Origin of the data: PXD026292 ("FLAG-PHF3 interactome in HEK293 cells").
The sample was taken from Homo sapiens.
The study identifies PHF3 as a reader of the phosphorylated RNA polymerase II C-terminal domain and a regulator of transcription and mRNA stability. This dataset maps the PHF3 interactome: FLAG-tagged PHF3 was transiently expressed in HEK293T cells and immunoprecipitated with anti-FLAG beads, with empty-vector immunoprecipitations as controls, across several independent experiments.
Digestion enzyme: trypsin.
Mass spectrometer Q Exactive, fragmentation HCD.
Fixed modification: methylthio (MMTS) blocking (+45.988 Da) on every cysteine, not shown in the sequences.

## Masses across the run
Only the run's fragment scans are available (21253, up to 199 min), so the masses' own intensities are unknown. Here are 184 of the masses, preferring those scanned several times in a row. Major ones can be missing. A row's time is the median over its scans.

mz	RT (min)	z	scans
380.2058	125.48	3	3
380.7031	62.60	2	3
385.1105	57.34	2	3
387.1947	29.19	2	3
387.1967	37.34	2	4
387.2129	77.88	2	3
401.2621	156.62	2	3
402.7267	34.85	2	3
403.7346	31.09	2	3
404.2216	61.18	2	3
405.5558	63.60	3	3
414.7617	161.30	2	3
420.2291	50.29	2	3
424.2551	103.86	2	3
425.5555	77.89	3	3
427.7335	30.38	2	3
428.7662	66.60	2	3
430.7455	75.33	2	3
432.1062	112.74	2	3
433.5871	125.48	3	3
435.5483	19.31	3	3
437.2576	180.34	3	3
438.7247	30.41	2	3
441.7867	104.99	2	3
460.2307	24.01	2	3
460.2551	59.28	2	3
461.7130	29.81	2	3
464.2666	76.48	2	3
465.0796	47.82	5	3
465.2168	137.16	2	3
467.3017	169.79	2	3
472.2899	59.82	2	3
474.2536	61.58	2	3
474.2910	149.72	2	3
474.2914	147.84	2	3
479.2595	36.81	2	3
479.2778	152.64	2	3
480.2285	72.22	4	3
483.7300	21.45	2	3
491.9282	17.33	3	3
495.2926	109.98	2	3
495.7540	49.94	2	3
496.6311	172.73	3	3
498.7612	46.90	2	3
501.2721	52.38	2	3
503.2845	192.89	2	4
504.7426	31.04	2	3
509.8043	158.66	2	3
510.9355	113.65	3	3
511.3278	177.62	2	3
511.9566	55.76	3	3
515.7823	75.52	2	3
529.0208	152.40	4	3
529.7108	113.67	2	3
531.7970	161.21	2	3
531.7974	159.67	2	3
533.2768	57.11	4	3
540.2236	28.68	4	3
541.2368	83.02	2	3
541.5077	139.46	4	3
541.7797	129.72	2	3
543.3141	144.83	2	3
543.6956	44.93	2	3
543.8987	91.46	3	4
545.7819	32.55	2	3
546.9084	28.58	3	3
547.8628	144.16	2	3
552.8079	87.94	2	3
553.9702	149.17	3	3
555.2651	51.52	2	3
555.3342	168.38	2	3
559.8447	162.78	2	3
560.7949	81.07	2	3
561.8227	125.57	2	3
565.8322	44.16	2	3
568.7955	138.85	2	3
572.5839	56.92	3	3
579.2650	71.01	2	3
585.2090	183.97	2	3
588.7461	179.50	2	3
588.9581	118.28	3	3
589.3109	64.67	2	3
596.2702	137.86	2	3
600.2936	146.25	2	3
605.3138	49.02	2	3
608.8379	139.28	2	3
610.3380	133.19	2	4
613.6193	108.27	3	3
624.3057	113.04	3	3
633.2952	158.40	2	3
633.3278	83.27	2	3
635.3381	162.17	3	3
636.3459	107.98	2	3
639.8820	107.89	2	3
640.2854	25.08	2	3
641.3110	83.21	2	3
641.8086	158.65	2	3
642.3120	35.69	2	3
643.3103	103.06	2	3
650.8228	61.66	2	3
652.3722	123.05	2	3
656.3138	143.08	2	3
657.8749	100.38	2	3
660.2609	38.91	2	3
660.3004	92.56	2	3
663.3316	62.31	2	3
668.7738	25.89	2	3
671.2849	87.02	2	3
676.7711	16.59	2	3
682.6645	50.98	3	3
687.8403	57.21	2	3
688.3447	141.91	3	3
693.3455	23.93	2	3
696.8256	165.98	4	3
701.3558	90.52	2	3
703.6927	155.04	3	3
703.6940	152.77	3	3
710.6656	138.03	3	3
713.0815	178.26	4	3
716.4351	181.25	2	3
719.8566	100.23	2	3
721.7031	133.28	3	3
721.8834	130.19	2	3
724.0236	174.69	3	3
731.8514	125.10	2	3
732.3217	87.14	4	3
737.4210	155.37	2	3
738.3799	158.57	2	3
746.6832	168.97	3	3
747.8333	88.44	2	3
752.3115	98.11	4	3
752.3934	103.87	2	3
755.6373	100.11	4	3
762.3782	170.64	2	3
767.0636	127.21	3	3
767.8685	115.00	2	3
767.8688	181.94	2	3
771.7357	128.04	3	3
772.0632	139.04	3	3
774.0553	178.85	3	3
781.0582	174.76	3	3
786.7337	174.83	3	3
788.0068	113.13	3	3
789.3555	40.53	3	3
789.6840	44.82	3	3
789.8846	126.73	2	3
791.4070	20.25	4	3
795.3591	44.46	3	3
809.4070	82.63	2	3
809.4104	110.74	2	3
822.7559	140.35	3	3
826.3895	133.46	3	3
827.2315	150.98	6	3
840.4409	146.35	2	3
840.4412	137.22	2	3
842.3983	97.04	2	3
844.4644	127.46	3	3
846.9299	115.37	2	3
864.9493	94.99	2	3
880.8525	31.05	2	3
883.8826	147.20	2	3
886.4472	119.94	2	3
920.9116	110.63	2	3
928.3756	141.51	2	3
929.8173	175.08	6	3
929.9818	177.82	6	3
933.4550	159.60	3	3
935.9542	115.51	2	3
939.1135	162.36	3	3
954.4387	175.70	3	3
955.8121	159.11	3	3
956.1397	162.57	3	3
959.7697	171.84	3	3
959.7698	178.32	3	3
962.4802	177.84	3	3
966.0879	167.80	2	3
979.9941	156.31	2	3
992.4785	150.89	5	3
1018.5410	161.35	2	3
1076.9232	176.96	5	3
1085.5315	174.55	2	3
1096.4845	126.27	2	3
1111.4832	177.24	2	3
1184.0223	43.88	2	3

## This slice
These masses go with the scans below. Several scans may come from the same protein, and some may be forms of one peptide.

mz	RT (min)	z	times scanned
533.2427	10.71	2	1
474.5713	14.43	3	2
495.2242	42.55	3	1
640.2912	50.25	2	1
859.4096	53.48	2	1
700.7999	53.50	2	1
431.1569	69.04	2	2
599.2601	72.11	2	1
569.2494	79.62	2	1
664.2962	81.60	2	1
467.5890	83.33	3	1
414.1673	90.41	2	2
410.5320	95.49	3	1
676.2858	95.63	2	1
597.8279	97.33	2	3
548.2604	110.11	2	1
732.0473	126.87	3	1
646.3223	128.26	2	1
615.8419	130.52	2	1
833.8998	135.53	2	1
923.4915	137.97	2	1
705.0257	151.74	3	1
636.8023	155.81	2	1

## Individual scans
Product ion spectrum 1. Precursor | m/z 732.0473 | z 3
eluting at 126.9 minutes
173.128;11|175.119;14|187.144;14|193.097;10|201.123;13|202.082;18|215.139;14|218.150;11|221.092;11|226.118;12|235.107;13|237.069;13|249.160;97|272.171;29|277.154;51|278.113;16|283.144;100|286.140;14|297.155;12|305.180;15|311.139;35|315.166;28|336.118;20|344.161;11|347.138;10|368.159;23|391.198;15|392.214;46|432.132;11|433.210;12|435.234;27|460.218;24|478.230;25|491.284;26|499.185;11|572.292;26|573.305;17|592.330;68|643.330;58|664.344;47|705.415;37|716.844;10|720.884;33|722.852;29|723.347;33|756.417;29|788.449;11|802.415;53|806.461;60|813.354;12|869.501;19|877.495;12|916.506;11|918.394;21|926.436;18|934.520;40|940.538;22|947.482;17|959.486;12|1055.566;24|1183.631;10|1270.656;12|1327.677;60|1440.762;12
Assignments: 173.128 = internal SI-CO, 175.119 = y_1, 201.123 = internal SI, 202.082 = internal NS, 249.160 = a_2, 272.171 = y_2, 277.154 = b_2, 278.113 = internal YN, 297.155 = internal NSI-H2O, 315.166 = internal NSI, 391.198 = b_3, 435.234 = y_3, 460.218 = b_4-H2O, 478.230 = b_4, 572.292 = y_4, 573.305 = b_5-H2O, 643.330 = y_5, 664.344 = y_12(2+), 720.884 = y_13(2+), 756.417 = y_6, 802.415 = y_14(2+), 869.501 = y_7, 940.538 = y_8, 959.486 = y_17(2+), 1055.566 = y_9, 1183.631 = y_10, 1270.656 = y_11, 1327.677 = y_12, 1440.762 = y_13
Interpretation: IYNSIYIGSQDALIAHYPR, probability 99%

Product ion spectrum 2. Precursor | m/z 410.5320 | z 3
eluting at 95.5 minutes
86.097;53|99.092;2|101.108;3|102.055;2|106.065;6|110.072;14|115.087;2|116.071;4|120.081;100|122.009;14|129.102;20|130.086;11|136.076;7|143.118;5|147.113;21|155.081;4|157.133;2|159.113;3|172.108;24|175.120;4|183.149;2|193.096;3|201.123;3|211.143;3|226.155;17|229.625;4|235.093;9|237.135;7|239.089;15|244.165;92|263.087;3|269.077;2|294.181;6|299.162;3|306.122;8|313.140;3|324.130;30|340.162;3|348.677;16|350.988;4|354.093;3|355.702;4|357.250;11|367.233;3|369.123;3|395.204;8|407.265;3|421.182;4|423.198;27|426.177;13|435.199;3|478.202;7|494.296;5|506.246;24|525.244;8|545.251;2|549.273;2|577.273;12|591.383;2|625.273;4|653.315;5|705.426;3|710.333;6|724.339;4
Assignments: 86.097 = imm. L/I, 101.108 = imm. K, 102.055 = imm. E, 110.072 = imm. H, 120.081 = imm. F, 129.102 = y_1-H2O, 130.086 = y_1-NH3, 147.113 = y_1, 155.081 = internal PG, 183.149 = internal LP-CO, 211.143 = internal LP, 226.155 = y_2-H2O, 235.093 = internal CL-CO, 237.135 = internal HV, 244.165 = y_2, 263.087 = internal CL, 306.122 = b_3-H2O, 324.130 = b_3, 354.093 = internal GFC, 357.250 = y_3, 395.204 = a_4, 423.198 = b_4, 506.246 = y_4, 577.273 = b_6, 653.315 = y_5, 710.333 = y_6, 724.339 = b_7
Interpretation: GEHVPGFCLPK, probability 99%

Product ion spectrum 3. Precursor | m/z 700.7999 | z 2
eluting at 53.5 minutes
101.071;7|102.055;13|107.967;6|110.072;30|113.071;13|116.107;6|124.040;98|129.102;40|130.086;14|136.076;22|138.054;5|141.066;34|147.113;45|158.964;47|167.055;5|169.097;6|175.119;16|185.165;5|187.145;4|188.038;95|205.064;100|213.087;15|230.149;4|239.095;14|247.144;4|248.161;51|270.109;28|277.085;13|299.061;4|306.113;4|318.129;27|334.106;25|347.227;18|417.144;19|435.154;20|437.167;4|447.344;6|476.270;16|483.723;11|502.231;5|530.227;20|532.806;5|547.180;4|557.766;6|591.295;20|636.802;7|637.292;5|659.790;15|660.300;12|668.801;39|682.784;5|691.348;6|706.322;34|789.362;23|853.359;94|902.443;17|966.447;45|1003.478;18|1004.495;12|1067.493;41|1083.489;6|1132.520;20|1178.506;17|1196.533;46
Assignments: 102.055 = imm. E, 129.102 = y_1-H2O, 130.086 = y_1-NH3, 141.066 = b_2-CH4SO, 147.113 = y_1, 205.064 = b_2, 230.149 = y_2-H2O, 248.161 = y_2, 270.109 = b_3-CH4SO, 277.085 = internal M(+15.99)E, 306.113 = a_3, 334.106 = b_3, 347.227 = y_3, 417.144 = b_4-H2O, 435.154 = b_4, 476.270 = y_4, 483.723 = y_8(2+), 530.227 = b_5-H2O, 591.295 = y_5, 668.801 = p-CH4SO(2+), 706.322 = y_6, 789.362 = y_7-CH4SO, 853.359 = y_7, 902.443 = y_8-CH4SO, 966.447 = y_8, 1067.493 = y_9, 1178.506 = y_10-H2O, 1196.533 = y_10
Interpretation: GM(+15.99)ETIM(+15.99)DDEVTK, probability 99%

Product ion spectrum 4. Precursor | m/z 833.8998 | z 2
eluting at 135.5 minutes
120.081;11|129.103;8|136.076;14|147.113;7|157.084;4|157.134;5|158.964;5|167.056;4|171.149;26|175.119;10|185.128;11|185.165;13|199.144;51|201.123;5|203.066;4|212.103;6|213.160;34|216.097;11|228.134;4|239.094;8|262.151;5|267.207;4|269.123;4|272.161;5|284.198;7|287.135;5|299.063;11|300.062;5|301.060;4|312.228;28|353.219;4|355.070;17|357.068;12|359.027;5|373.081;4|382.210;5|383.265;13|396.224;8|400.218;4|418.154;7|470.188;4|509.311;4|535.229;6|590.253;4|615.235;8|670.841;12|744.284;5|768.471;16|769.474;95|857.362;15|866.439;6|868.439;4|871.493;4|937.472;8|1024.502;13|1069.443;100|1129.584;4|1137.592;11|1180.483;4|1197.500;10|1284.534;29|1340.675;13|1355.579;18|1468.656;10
Assignments: 120.081 = imm. F, 157.134 = internal LA-CO, 171.149 = a_2, 175.119 = y_1, 185.128 = internal LA, 185.165 = internal VL-CO, 199.144 = b_2, 213.160 = internal VL, 216.097 = internal SQ, 262.151 = y_2, 269.123 = internal ASQ-H2O, 272.161 = internal LAS, 284.198 = internal VLA, 287.135 = internal ASQ, 312.228 = b_3, 383.265 = b_4, 400.218 = internal LASQ, 535.229 = y_9(2+), 590.253 = y_10-H2O(2+), 615.235 = y_5, 744.284 = y_6, 857.362 = y_7, 1069.443 = y_9, 1180.483 = y_10-NH3, 1197.500 = y_10, 1284.534 = y_11, 1355.579 = y_12, 1468.656 = y_13
Interpretation: VVLASQPDLECGFSR, probability 99%

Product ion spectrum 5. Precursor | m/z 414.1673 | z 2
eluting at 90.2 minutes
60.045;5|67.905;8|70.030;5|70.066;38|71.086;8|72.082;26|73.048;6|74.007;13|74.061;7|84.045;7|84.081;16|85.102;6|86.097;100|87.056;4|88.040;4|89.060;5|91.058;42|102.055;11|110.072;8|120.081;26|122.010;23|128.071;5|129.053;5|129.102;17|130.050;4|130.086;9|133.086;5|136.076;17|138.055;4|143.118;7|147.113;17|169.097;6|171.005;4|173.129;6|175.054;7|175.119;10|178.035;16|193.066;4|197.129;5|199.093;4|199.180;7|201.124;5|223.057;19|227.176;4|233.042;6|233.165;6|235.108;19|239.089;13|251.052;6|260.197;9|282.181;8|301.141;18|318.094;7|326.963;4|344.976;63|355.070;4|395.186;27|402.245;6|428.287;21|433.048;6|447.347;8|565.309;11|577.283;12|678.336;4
Assignments: 70.066 = imm. P, 74.061 = imm. T, 84.081 = imm. K-NH3, 86.097 = imm. L/I, 122.010 = a_1, 129.102 = y_1-H2O, 130.086 = y_1-NH3, 147.113 = y_1, 223.057 = a_2, 233.042 = b_2-H2O, 251.052 = b_2, 260.197 = y_2, 282.181 = internal PAL, 318.094 = internal CPA, 428.287 = y_4, 577.283 = y_5, 678.336 = y_6
Interpretation: CTCPALK, probability 99%

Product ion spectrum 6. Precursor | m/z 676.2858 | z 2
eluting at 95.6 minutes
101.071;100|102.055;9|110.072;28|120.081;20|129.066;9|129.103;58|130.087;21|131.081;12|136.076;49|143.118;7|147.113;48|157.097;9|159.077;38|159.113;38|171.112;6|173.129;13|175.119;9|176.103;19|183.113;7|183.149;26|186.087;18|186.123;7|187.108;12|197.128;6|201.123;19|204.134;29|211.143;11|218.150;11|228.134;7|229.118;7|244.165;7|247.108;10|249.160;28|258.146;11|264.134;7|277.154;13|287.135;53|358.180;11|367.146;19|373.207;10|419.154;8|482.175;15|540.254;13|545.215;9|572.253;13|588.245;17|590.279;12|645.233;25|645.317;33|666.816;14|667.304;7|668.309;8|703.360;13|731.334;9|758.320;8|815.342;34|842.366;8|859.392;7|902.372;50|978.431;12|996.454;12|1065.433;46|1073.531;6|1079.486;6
Assignments: 101.071 = imm. Q, 129.103 = y_1-H2O, 130.087 = y_1-NH3, 131.081 = a_2, 136.076 = imm. Y, 147.113 = y_1, 159.077 = b_2, 201.123 = y_2-NH3, 218.150 = y_2, 258.146 = internal SGI, 287.135 = b_3, 367.146 = y_3, 482.175 = y_4, 588.245 = y_10-H2O(2+), 645.233 = y_5, 758.320 = y_6, 815.342 = y_7, 902.372 = y_8, 1065.433 = y_9
Interpretation: TGQYSGIYDCAK, probability 99%

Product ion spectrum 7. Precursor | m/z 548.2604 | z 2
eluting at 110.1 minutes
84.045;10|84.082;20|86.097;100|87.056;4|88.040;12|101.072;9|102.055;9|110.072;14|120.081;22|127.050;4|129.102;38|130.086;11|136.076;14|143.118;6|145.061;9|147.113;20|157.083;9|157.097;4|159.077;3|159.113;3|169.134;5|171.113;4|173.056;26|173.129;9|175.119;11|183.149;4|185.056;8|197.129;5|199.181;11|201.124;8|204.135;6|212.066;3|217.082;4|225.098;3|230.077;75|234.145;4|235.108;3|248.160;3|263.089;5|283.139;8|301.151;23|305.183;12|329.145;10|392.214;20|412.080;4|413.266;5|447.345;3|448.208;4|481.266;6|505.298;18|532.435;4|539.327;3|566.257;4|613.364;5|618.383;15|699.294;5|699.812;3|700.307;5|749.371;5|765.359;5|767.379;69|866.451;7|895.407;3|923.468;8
Assignments: 84.082 = imm. K-NH3, 86.097 = imm. L/I, 88.040 = a_1, 129.102 = y_1-H2O, 130.086 = y_1-NH3, 145.061 = a_2, 147.113 = y_1, 157.097 = internal GV, 159.077 = internal GT, 173.056 = b_2, 173.129 = internal LS-CO, 201.124 = internal LS, 212.066 = b_3-H2O, 230.077 = b_3, 248.160 = y_2, 263.089 = internal CL, 301.151 = a_4, 305.183 = y_3, 329.145 = b_4, 392.214 = y_4, 505.298 = y_5, 618.383 = y_6, 749.371 = y_7-H2O, 767.379 = y_7, 866.451 = y_8, 923.468 = y_9
Interpretation: DGGVCLLSGTK, probability 99%

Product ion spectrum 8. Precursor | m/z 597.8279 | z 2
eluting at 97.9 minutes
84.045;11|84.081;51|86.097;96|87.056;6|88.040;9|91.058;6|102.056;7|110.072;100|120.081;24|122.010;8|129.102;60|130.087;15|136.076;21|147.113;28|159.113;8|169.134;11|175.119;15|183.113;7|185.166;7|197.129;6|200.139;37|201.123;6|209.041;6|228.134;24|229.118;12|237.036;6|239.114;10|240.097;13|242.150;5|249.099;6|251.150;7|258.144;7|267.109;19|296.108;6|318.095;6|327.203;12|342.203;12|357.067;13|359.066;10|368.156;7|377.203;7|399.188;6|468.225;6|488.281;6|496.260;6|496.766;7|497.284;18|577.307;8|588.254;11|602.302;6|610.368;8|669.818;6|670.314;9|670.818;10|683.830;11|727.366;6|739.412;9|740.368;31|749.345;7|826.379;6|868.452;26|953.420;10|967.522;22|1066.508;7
Assignments: 84.045 = imm. E-H2O, 86.097 = imm. L/I, 87.056 = a_1, 102.056 = imm. E, 175.119 = y_1, 200.139 = a_2, 228.134 = b_2, 327.203 = b_3, 342.203 = internal LVE, 497.284 = y_4, 610.368 = y_5, 739.412 = y_6, 868.452 = y_7, 967.522 = y_8
Interpretation: NLVEELPQPR, probability 99%

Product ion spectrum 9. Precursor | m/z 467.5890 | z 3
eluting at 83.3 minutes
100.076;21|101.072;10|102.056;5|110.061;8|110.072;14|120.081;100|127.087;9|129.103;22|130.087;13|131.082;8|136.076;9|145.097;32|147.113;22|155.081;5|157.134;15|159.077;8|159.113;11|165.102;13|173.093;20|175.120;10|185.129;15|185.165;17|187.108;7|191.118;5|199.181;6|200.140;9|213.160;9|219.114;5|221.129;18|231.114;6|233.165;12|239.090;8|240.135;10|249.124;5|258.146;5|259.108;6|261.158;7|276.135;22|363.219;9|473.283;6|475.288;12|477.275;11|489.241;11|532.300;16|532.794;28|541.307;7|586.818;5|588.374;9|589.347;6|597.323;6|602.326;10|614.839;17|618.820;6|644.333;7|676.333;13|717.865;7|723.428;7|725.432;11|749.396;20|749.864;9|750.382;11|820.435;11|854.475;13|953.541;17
Assignments: 101.072 = imm. Q, 102.056 = imm. E, 110.072 = imm. H, 120.081 = imm. F, 129.103 = y_1-H2O, 130.087 = y_1-NH3, 131.082 = internal GT-CO, 145.097 = a_2, 147.113 = y_1, 155.081 = b_2-H2O, 159.077 = internal GT, 159.113 = y_3(2+), 173.093 = b_2, 221.129 = internal TF-CO, 231.114 = internal TF-H2O, 249.124 = internal TF, 276.135 = internal FQ, 363.219 = y_7(2+), 475.288 = y_5, 477.275 = y_9(2+), 532.300 = y_10-H2O(2+), 532.794 = y_10-NH3(2+), 541.307 = y_10(2+), 588.374 = y_6, 614.839 = y_11(2+), 618.820 = b_12-H2O(2+), 676.333 = b_6, 725.432 = y_7, 854.475 = y_8, 953.541 = y_9
Interpretation: ATFQVEHLGTGLK, probability 99%

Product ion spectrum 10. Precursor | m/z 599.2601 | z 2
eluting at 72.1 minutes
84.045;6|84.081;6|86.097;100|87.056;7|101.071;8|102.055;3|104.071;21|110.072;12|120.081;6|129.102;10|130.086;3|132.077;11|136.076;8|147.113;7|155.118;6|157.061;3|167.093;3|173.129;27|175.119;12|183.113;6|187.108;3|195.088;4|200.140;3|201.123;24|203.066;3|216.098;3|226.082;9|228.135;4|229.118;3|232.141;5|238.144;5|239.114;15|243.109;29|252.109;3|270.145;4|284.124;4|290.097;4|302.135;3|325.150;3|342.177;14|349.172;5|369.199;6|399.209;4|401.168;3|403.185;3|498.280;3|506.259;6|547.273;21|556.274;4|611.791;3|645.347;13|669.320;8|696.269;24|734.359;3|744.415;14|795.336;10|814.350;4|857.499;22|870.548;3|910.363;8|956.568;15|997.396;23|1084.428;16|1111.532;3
Assignments: 84.081 = imm. K-NH3, 86.097 = imm. L/I, 129.102 = y_1-H2O, 130.086 = y_1-NH3, 147.113 = y_1, 173.129 = a_2, 183.113 = b_2-H2O, 201.123 = b_2, 203.066 = internal SD, 270.145 = b_3-H2O, 284.124 = internal SDV-H2O, 290.097 = internal SSD, 302.135 = internal SDV, 349.172 = y_3, 401.168 = internal PTSD, 403.185 = b_4, 547.273 = y_5, 696.269 = y_6, 795.336 = y_7, 910.363 = y_8, 997.396 = y_9, 1084.428 = y_10
Interpretation: LSSDVCPTSDK, probability 99%
Further peaks fit a co-eluting peptide: NQVLVFVHSR, 2+, precursor 599.84. Ions: 175.119 = y_1, 243.109 = b_2, 342.177 = b_3, 399.209 = y_3, 498.280 = y_4, 645.347 = y_5, 744.415 = y_6, 857.499 = y_7, 956.568 = y_8

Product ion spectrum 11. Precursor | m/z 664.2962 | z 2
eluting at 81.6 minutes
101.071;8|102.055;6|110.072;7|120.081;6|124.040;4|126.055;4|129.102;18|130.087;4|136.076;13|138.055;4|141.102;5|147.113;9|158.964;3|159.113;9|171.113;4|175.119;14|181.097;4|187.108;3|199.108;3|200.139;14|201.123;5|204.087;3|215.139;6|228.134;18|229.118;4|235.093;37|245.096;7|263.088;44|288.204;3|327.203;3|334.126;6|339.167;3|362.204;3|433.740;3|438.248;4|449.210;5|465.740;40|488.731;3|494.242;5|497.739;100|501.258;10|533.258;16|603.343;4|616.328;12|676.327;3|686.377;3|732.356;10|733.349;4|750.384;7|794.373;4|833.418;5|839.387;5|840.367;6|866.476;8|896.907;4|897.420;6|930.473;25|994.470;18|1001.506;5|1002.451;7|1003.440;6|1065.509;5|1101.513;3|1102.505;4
Assignments: 102.055 = imm. E, 175.119 = y_1, 201.123 = internal EV-CO, 229.118 = internal EV, 235.093 = a_2, 245.096 = internal PM(+15.99), 263.088 = b_2, 288.204 = y_2, 334.126 = b_3, 449.210 = y_7(2+), 465.740 = y_8-CH4SO(2+), 488.731 = y_8-H2O(2+), 497.739 = y_8(2+), 501.258 = y_9-CH4SO(2+), 533.258 = y_9(2+), 603.343 = y_5, 733.349 = y_6-NH3, 750.384 = y_6, 833.418 = y_7-CH4SO, 897.420 = y_7, 930.473 = y_8-CH4SO, 994.470 = y_8, 1001.506 = y_9-CH4SO, 1065.509 = y_9
Interpretation: CLAPM(+15.99)M(+15.99)SEVIR, probability 99%

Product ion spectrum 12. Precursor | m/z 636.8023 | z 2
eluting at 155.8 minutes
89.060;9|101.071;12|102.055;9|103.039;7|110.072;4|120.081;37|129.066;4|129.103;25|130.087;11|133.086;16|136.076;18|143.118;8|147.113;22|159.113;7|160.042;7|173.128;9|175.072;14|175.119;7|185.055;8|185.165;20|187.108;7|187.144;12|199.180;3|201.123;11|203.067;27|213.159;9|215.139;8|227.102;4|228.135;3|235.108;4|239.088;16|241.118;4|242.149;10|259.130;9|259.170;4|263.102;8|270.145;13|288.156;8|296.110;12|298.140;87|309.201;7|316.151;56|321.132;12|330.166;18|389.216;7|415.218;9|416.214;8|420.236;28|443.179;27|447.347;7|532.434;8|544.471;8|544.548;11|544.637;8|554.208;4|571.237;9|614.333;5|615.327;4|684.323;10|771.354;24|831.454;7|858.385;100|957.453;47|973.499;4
Assignments: 101.071 = imm. Q, 120.081 = imm. F, 129.103 = y_1-H2O, 130.087 = y_1-NH3, 147.113 = y_1, 159.113 = internal VS-CO, 173.128 = internal SL-CO, 175.072 = a_2, 185.055 = b_2-H2O, 185.165 = internal LV-CO, 187.108 = internal VS, 201.123 = internal SL, 203.067 = b_2, 213.159 = internal LV, 242.149 = internal LQ, 288.156 = a_3, 296.110 = y_2, 298.140 = b_3-H2O, 316.151 = b_3, 389.216 = internal LQF, 415.218 = b_4, 416.214 = internal SSLQ, 443.179 = y_3, 554.208 = y_4-NH3, 571.237 = y_4, 684.323 = y_5, 771.354 = y_6, 858.385 = y_7, 957.453 = y_8
Interpretation: DSLVSSLQFCK, probability 99%

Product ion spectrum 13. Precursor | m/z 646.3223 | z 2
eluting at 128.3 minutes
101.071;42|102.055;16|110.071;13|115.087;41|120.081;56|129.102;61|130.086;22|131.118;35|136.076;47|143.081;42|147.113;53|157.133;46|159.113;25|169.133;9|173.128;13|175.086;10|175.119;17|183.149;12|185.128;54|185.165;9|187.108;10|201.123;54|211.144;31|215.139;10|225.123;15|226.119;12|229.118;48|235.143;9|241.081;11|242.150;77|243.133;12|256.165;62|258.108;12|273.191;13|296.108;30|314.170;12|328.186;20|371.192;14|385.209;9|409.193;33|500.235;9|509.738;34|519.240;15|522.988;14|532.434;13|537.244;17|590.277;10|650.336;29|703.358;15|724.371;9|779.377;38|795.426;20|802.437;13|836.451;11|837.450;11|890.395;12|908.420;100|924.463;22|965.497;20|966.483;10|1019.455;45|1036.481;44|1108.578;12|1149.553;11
Assignments: 101.071 = imm. Q, 102.055 = imm. E, 115.087 = a_2, 129.102 = y_1-H2O, 130.086 = y_1-NH3, 143.081 = b_2, 147.113 = y_1, 256.165 = b_3, 296.108 = y_2, 371.192 = internal LQE, 409.193 = y_3, 500.235 = internal LQEE, 509.738 = y_8-H2O(2+), 519.240 = y_4-H2O, 650.336 = y_5, 779.377 = y_6, 908.420 = y_7, 1019.455 = y_8-NH3, 1036.481 = y_8, 1149.553 = y_9
Interpretation: AALQEELQLCK, probability 99%

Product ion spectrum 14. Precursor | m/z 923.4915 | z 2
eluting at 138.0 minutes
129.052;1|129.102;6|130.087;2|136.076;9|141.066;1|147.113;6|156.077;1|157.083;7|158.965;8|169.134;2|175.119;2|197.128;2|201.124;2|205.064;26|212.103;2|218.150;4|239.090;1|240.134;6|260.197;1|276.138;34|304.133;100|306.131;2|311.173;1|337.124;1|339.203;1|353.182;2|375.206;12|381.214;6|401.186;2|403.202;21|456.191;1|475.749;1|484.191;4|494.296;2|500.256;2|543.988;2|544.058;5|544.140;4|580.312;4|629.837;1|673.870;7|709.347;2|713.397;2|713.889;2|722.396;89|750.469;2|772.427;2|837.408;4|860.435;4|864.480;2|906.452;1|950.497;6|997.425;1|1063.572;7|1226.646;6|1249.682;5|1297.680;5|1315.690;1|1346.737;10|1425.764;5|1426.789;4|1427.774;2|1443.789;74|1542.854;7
Assignments: 129.102 = y_1-H2O, 130.087 = y_1-NH3, 136.076 = imm. Y, 141.066 = b_2-CH4SO, 147.113 = y_1, 169.134 = internal VP-CO, 197.128 = internal VP, 201.124 = y_2-NH3, 205.064 = b_2, 218.150 = y_2, 240.134 = b_3-CH4SO, 276.138 = a_3, 304.133 = b_3, 339.203 = b_4-CH4SO, 353.182 = internal PPGT, 375.206 = a_4, 381.214 = y_3, 403.202 = b_4, 494.296 = y_4, 500.256 = b_5, 580.312 = internal PPGTQV, 673.870 = y_12(2+), 713.397 = y_13-H2O(2+), 713.889 = y_13-NH3(2+), 722.396 = y_13(2+), 864.480 = y_7, 1249.682 = y_11, 1346.737 = y_12, 1425.764 = y_13-H2O, 1443.789 = y_13, 1542.854 = y_14
Interpretation: M(+15.99)GVVPPGTQVEQLLYAK, probability 99%

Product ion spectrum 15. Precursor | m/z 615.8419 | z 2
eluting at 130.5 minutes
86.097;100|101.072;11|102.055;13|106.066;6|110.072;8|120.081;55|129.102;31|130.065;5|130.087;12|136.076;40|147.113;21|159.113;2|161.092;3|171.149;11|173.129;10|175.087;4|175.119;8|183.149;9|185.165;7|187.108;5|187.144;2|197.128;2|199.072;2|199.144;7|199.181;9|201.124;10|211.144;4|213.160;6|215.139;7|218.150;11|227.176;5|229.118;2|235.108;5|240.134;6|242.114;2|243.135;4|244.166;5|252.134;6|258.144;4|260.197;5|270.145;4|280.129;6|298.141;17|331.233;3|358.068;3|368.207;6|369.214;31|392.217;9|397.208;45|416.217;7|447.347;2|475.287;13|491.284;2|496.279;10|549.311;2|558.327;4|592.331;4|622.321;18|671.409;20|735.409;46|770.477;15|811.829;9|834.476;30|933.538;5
Assignments: 86.097 = imm. L/I, 101.072 = imm. Q, 129.102 = y_1-H2O, 130.087 = y_1-NH3, 147.113 = y_1, 159.113 = internal SV-CO, 171.149 = internal VV-CO, 185.165 = internal VL-CO, 187.108 = internal SV, 199.072 = b_2, 199.144 = internal VV, 201.124 = y_2-NH3, 213.160 = internal VL, 218.150 = y_2, 240.134 = internal GSL-H2O, 258.144 = internal GSL, 270.145 = a_3, 280.129 = b_3-H2O, 298.141 = b_3, 331.233 = y_3, 368.207 = y_7(2+), 369.214 = a_4, 397.208 = b_4, 475.287 = y_5, 496.279 = b_5, 558.327 = y_6-CH4SO, 592.331 = b_6-NH3, 622.321 = y_6, 671.409 = y_7-CH4SO, 735.409 = y_7, 770.477 = y_8-CH4SO, 834.476 = y_8, 933.538 = y_9
Interpretation: (-17.03)-QSVVVLM(+15.99)GSLAK, probability 99%

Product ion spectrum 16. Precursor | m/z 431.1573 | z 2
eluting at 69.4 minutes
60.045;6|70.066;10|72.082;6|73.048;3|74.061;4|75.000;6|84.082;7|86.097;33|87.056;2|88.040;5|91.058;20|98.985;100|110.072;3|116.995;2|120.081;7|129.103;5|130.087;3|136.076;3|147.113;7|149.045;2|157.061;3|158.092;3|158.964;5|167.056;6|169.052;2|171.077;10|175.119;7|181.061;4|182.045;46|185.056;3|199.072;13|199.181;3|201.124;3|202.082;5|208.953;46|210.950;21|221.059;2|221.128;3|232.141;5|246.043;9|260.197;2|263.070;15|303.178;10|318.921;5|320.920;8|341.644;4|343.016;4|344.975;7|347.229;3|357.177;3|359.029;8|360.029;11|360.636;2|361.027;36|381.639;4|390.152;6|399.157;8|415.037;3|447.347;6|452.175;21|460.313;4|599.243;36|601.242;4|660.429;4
Assignments: 88.040 = a_1, 120.081 = imm. F, 158.092 = y_1-NH3, 175.119 = y_1, 199.072 = b_2-CH4SO, 232.141 = y_2, 263.070 = b_2, 303.178 = y_3, 399.157 = p-CH4SO(2+), 452.175 = y_4, 599.243 = y_5
Interpretation: DM(+15.99)FCAGR, probability 99%

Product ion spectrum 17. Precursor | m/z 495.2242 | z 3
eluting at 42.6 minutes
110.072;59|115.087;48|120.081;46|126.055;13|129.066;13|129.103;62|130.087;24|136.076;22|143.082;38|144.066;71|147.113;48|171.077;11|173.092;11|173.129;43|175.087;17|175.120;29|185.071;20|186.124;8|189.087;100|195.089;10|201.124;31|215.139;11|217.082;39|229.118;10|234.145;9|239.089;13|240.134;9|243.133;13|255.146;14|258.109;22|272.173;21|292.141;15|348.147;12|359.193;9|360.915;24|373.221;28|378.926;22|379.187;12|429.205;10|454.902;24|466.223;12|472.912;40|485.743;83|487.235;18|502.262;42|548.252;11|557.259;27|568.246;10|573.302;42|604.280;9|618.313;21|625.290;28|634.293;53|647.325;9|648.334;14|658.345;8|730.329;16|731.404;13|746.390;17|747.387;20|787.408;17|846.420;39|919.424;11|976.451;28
Assignments: 110.072 = imm. H, 175.120 = y_1, 189.087 = a_2, 217.082 = b_2, 255.146 = y_2-NH3, 272.173 = y_2, 292.141 = internal PGH, 373.221 = y_3, 379.187 = y_6-H2O(2+), 502.262 = y_4, 548.252 = y_10-H2O(2+), 557.259 = y_10(2+), 573.302 = y_5, 625.290 = y_12-H2O(2+), 634.293 = y_12(2+), 919.424 = y_8, 976.451 = y_9
Interpretation: DTPGHGSGW(+15.99)AETPR, probability 70%

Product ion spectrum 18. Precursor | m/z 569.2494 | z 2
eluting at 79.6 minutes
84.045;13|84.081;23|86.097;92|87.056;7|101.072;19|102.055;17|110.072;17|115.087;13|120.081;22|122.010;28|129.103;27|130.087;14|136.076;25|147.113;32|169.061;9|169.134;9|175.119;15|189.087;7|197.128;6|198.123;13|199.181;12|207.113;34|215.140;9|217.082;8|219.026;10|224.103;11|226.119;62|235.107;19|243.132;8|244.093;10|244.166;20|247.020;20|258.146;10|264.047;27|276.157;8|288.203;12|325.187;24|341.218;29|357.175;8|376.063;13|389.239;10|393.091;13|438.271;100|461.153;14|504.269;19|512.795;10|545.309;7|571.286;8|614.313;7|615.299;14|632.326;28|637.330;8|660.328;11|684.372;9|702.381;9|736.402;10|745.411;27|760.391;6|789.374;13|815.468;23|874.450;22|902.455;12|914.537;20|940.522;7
Assignments: 84.045 = imm. E-H2O, 84.081 = imm. K-NH3, 86.097 = imm. L/I, 87.056 = imm. N, 101.072 = imm. Q, 102.055 = imm. E, 122.010 = a_1, 129.103 = y_1-H2O, 130.087 = y_1-NH3, 147.113 = y_1, 247.020 = b_2-NH3, 258.146 = y_2-H2O, 264.047 = b_2, 276.157 = y_2, 357.175 = internal NEL, 376.063 = b_3-NH3, 389.239 = y_3, 393.091 = b_3, 504.269 = y_4, 614.313 = y_5-H2O, 615.299 = y_5-NH3, 632.326 = y_5, 745.411 = y_6, 874.450 = y_7
Interpretation: CNELQDIEK, probability 99%

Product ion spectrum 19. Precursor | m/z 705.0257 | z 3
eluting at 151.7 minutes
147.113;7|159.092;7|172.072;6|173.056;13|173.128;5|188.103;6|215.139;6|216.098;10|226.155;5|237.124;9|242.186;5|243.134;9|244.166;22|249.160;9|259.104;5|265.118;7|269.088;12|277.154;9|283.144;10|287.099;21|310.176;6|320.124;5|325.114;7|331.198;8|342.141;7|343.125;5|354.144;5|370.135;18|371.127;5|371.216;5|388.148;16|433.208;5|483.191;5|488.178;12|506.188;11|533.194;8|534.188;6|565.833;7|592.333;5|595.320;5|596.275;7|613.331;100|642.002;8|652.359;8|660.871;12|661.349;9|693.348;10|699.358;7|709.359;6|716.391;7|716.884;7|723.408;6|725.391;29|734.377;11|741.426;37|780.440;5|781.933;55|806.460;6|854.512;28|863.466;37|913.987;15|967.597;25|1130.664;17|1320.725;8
Assignments: nothing assigned
Interpretation: unknown

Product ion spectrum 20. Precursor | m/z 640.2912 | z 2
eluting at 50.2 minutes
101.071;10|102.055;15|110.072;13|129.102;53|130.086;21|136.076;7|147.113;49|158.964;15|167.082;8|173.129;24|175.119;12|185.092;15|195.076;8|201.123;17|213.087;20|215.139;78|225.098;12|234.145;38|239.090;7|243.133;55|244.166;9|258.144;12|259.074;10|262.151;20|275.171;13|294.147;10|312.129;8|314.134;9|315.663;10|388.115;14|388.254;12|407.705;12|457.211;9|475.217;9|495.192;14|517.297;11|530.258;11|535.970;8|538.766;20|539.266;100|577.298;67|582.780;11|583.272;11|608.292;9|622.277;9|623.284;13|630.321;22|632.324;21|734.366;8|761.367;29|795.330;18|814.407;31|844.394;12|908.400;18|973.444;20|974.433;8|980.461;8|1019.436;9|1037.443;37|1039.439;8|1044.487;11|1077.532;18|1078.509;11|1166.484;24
Assignments: 101.071 = imm. Q, 102.055 = imm. E, 129.102 = y_1-H2O, 130.086 = y_1-NH3, 147.113 = y_1, 215.139 = a_2, 243.133 = b_2, 258.144 = y_2-NH3, 275.171 = y_2, 388.254 = y_3, 517.297 = y_4, 608.292 = p-CH4SO(2+), 632.324 = y_5, 761.367 = y_6, 908.400 = y_7, 973.444 = y_8-CH4SO, 1019.436 = y_8-H2O, 1037.443 = y_8, 1166.484 = y_9
Interpretation: IEEM(+15.99)EDELQK, probability 99%

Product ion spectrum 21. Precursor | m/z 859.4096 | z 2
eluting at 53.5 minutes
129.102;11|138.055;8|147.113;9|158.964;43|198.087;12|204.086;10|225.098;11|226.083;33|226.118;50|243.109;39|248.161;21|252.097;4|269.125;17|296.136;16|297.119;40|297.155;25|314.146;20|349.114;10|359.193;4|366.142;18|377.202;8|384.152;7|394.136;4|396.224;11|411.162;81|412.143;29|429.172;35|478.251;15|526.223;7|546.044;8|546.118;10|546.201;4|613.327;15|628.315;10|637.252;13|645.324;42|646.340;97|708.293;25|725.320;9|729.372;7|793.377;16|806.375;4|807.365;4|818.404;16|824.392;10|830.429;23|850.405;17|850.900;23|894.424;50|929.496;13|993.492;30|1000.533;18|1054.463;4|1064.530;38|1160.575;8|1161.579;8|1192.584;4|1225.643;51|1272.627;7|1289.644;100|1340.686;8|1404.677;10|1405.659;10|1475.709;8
Assignments: 129.102 = y_1-H2O, 147.113 = y_1, 225.098 = b_2-H2O, 226.083 = b_2-NH3, 226.118 = internal PQ, 243.109 = b_2, 248.161 = y_2, 296.136 = b_3-H2O, 297.119 = b_3-NH3, 297.155 = internal PQA, 314.146 = b_3, 359.193 = y_3-H2O, 377.202 = y_3, 396.224 = internal PQAV, 411.162 = b_4-H2O, 412.143 = b_4-NH3, 429.172 = b_4, 478.251 = y_4, 526.223 = b_5, 613.327 = y_12-CH4SO(2+), 637.252 = b_6-NH3, 645.324 = y_12(2+), 646.340 = y_6, 708.293 = b_7-NH3, 725.320 = b_7, 793.377 = y_7, 806.375 = b_8-H2O, 807.365 = b_8-NH3, 824.392 = b_8, 830.429 = y_8-CH4SO, 850.405 = p-H2O(2+), 850.900 = p-NH3(2+), 894.424 = y_8, 929.496 = y_9-CH4SO, 993.492 = y_9, 1000.533 = y_10-CH4SO, 1054.463 = b_10-H2O, 1064.530 = y_10, 1192.584 = y_11, 1225.643 = y_12-CH4SO, 1289.644 = y_12, 1404.677 = y_13, 1475.709 = y_14
Interpretation: QNADPQAVTM(+15.99)PATETK, probability 99%

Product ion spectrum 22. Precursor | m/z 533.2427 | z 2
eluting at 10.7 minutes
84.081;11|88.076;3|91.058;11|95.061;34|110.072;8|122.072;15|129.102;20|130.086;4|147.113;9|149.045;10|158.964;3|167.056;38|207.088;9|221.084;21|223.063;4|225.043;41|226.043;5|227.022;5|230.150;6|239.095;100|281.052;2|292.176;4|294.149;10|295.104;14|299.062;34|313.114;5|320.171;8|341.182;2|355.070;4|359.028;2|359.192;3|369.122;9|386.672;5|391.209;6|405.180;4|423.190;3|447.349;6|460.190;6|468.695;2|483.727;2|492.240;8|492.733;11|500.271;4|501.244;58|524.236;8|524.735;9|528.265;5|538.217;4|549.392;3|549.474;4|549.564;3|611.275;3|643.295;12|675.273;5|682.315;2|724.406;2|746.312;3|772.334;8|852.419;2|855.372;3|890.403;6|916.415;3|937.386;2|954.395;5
Assignments: nothing assigned
Interpretation: no reliable match

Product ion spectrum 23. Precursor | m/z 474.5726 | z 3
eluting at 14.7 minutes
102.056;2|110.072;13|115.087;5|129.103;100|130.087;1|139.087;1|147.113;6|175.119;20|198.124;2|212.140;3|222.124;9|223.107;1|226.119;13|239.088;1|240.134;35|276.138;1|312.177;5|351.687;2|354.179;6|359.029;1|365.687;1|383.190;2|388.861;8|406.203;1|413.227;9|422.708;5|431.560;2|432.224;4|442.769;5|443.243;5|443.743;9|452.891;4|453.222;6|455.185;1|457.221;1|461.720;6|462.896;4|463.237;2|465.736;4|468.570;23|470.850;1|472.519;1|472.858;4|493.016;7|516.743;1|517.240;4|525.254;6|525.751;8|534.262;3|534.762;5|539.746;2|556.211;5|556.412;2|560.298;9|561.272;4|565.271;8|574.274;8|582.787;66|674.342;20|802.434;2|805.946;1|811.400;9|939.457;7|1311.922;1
Assignments: 102.056 = a_1, 110.072 = imm. H, 175.119 = y_1, 198.124 = internal PQ-CO, 226.119 = internal PQ, 240.134 = b_2-H2O, 312.177 = y_2, 354.179 = internal PQQ, 365.687 = b_6-H2O(2+), 388.861 = y_9(3+), 406.203 = y_6(2+), 413.227 = y_3, 422.708 = b_7-H2O(2+), 431.560 = y_10(3+), 461.720 = y_7-NH3(2+), 468.570 = p-H2O(3+), 525.254 = y_8-H2O(2+), 525.751 = y_8-NH3(2+), 534.262 = y_8(2+), 560.298 = y_4, 574.274 = y_9-NH3(2+), 582.787 = y_9(2+), 674.342 = y_5, 811.400 = y_6, 939.457 = y_7
Interpretation: EKPQQHNFTHR, probability 99%

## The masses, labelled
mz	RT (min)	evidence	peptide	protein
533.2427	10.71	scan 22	unknown	-
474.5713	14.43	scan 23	EKPQQHNFTHR	TBL2
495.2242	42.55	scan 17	DTPGHGSGW(+15.99)AETPR (uncertain)	SF3B1, if the peptide is right
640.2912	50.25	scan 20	IEEM(+15.99)EDELQK	MIA3
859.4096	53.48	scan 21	QNADPQAVTM(+15.99)PATETK	MAGED2
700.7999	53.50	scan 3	GM(+15.99)ETIM(+15.99)DDEVTK	GPAT4
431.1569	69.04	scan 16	DM(+15.99)FCAGR	CCT7
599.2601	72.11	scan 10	LSSDVCPTSDK	IGF2R
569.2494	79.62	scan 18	CNELQDIEK	SMARCA5 (or a close relative)
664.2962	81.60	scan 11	CLAPM(+15.99)M(+15.99)SEVIR	HADHA
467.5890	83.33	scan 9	ATFQVEHLGTGLK	MGA
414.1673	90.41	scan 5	CTCPALK	CHD4
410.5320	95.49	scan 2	GEHVPGFCLPK	GCN1
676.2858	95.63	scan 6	TGQYSGIYDCAK	SLC25A24
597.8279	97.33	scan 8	NLVEELPQPR	MRPL13
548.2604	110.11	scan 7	DGGVCLLSGTK	IGF2R
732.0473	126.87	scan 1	IYNSIYIGSQDALIAHYPR	SF3B1
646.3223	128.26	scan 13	AALQEELQLCK	FASN
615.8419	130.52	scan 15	(-17.03)-QSVVVLM(+15.99)GSLAK	GCN1
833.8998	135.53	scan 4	VVLASQPDLECGFSR	CPSF2
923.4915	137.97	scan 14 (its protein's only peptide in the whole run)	M(+15.99)GVVPPGTQVEQLLYAK	SFXN2 (rests on one peptide)
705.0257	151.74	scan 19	unknown	-
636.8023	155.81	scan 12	DSLVSSLQFCK	CPSF2

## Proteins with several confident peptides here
- Scans 2 and 15: 2 peptides of Stalled ribosome sensor GCN1 (GCN1, Q92616). These scans cover residues 1317-1328 and 2248-2258 of its 2671 residues.
- Scans 4 and 12: 2 peptides of Cleavage and polyadenylation specificity factor subunit 2 (CPSF2, Q9P2I0). These scans cover residues 325-339 and 612-622 of its 782 residues.
- Scans 7 and 10: 2 peptides of Cation-independent mannose-6-phosphate receptor (IGF2R, P11717). These scans cover residues 1265-1275 and 1852-1862 of its 2491 residues.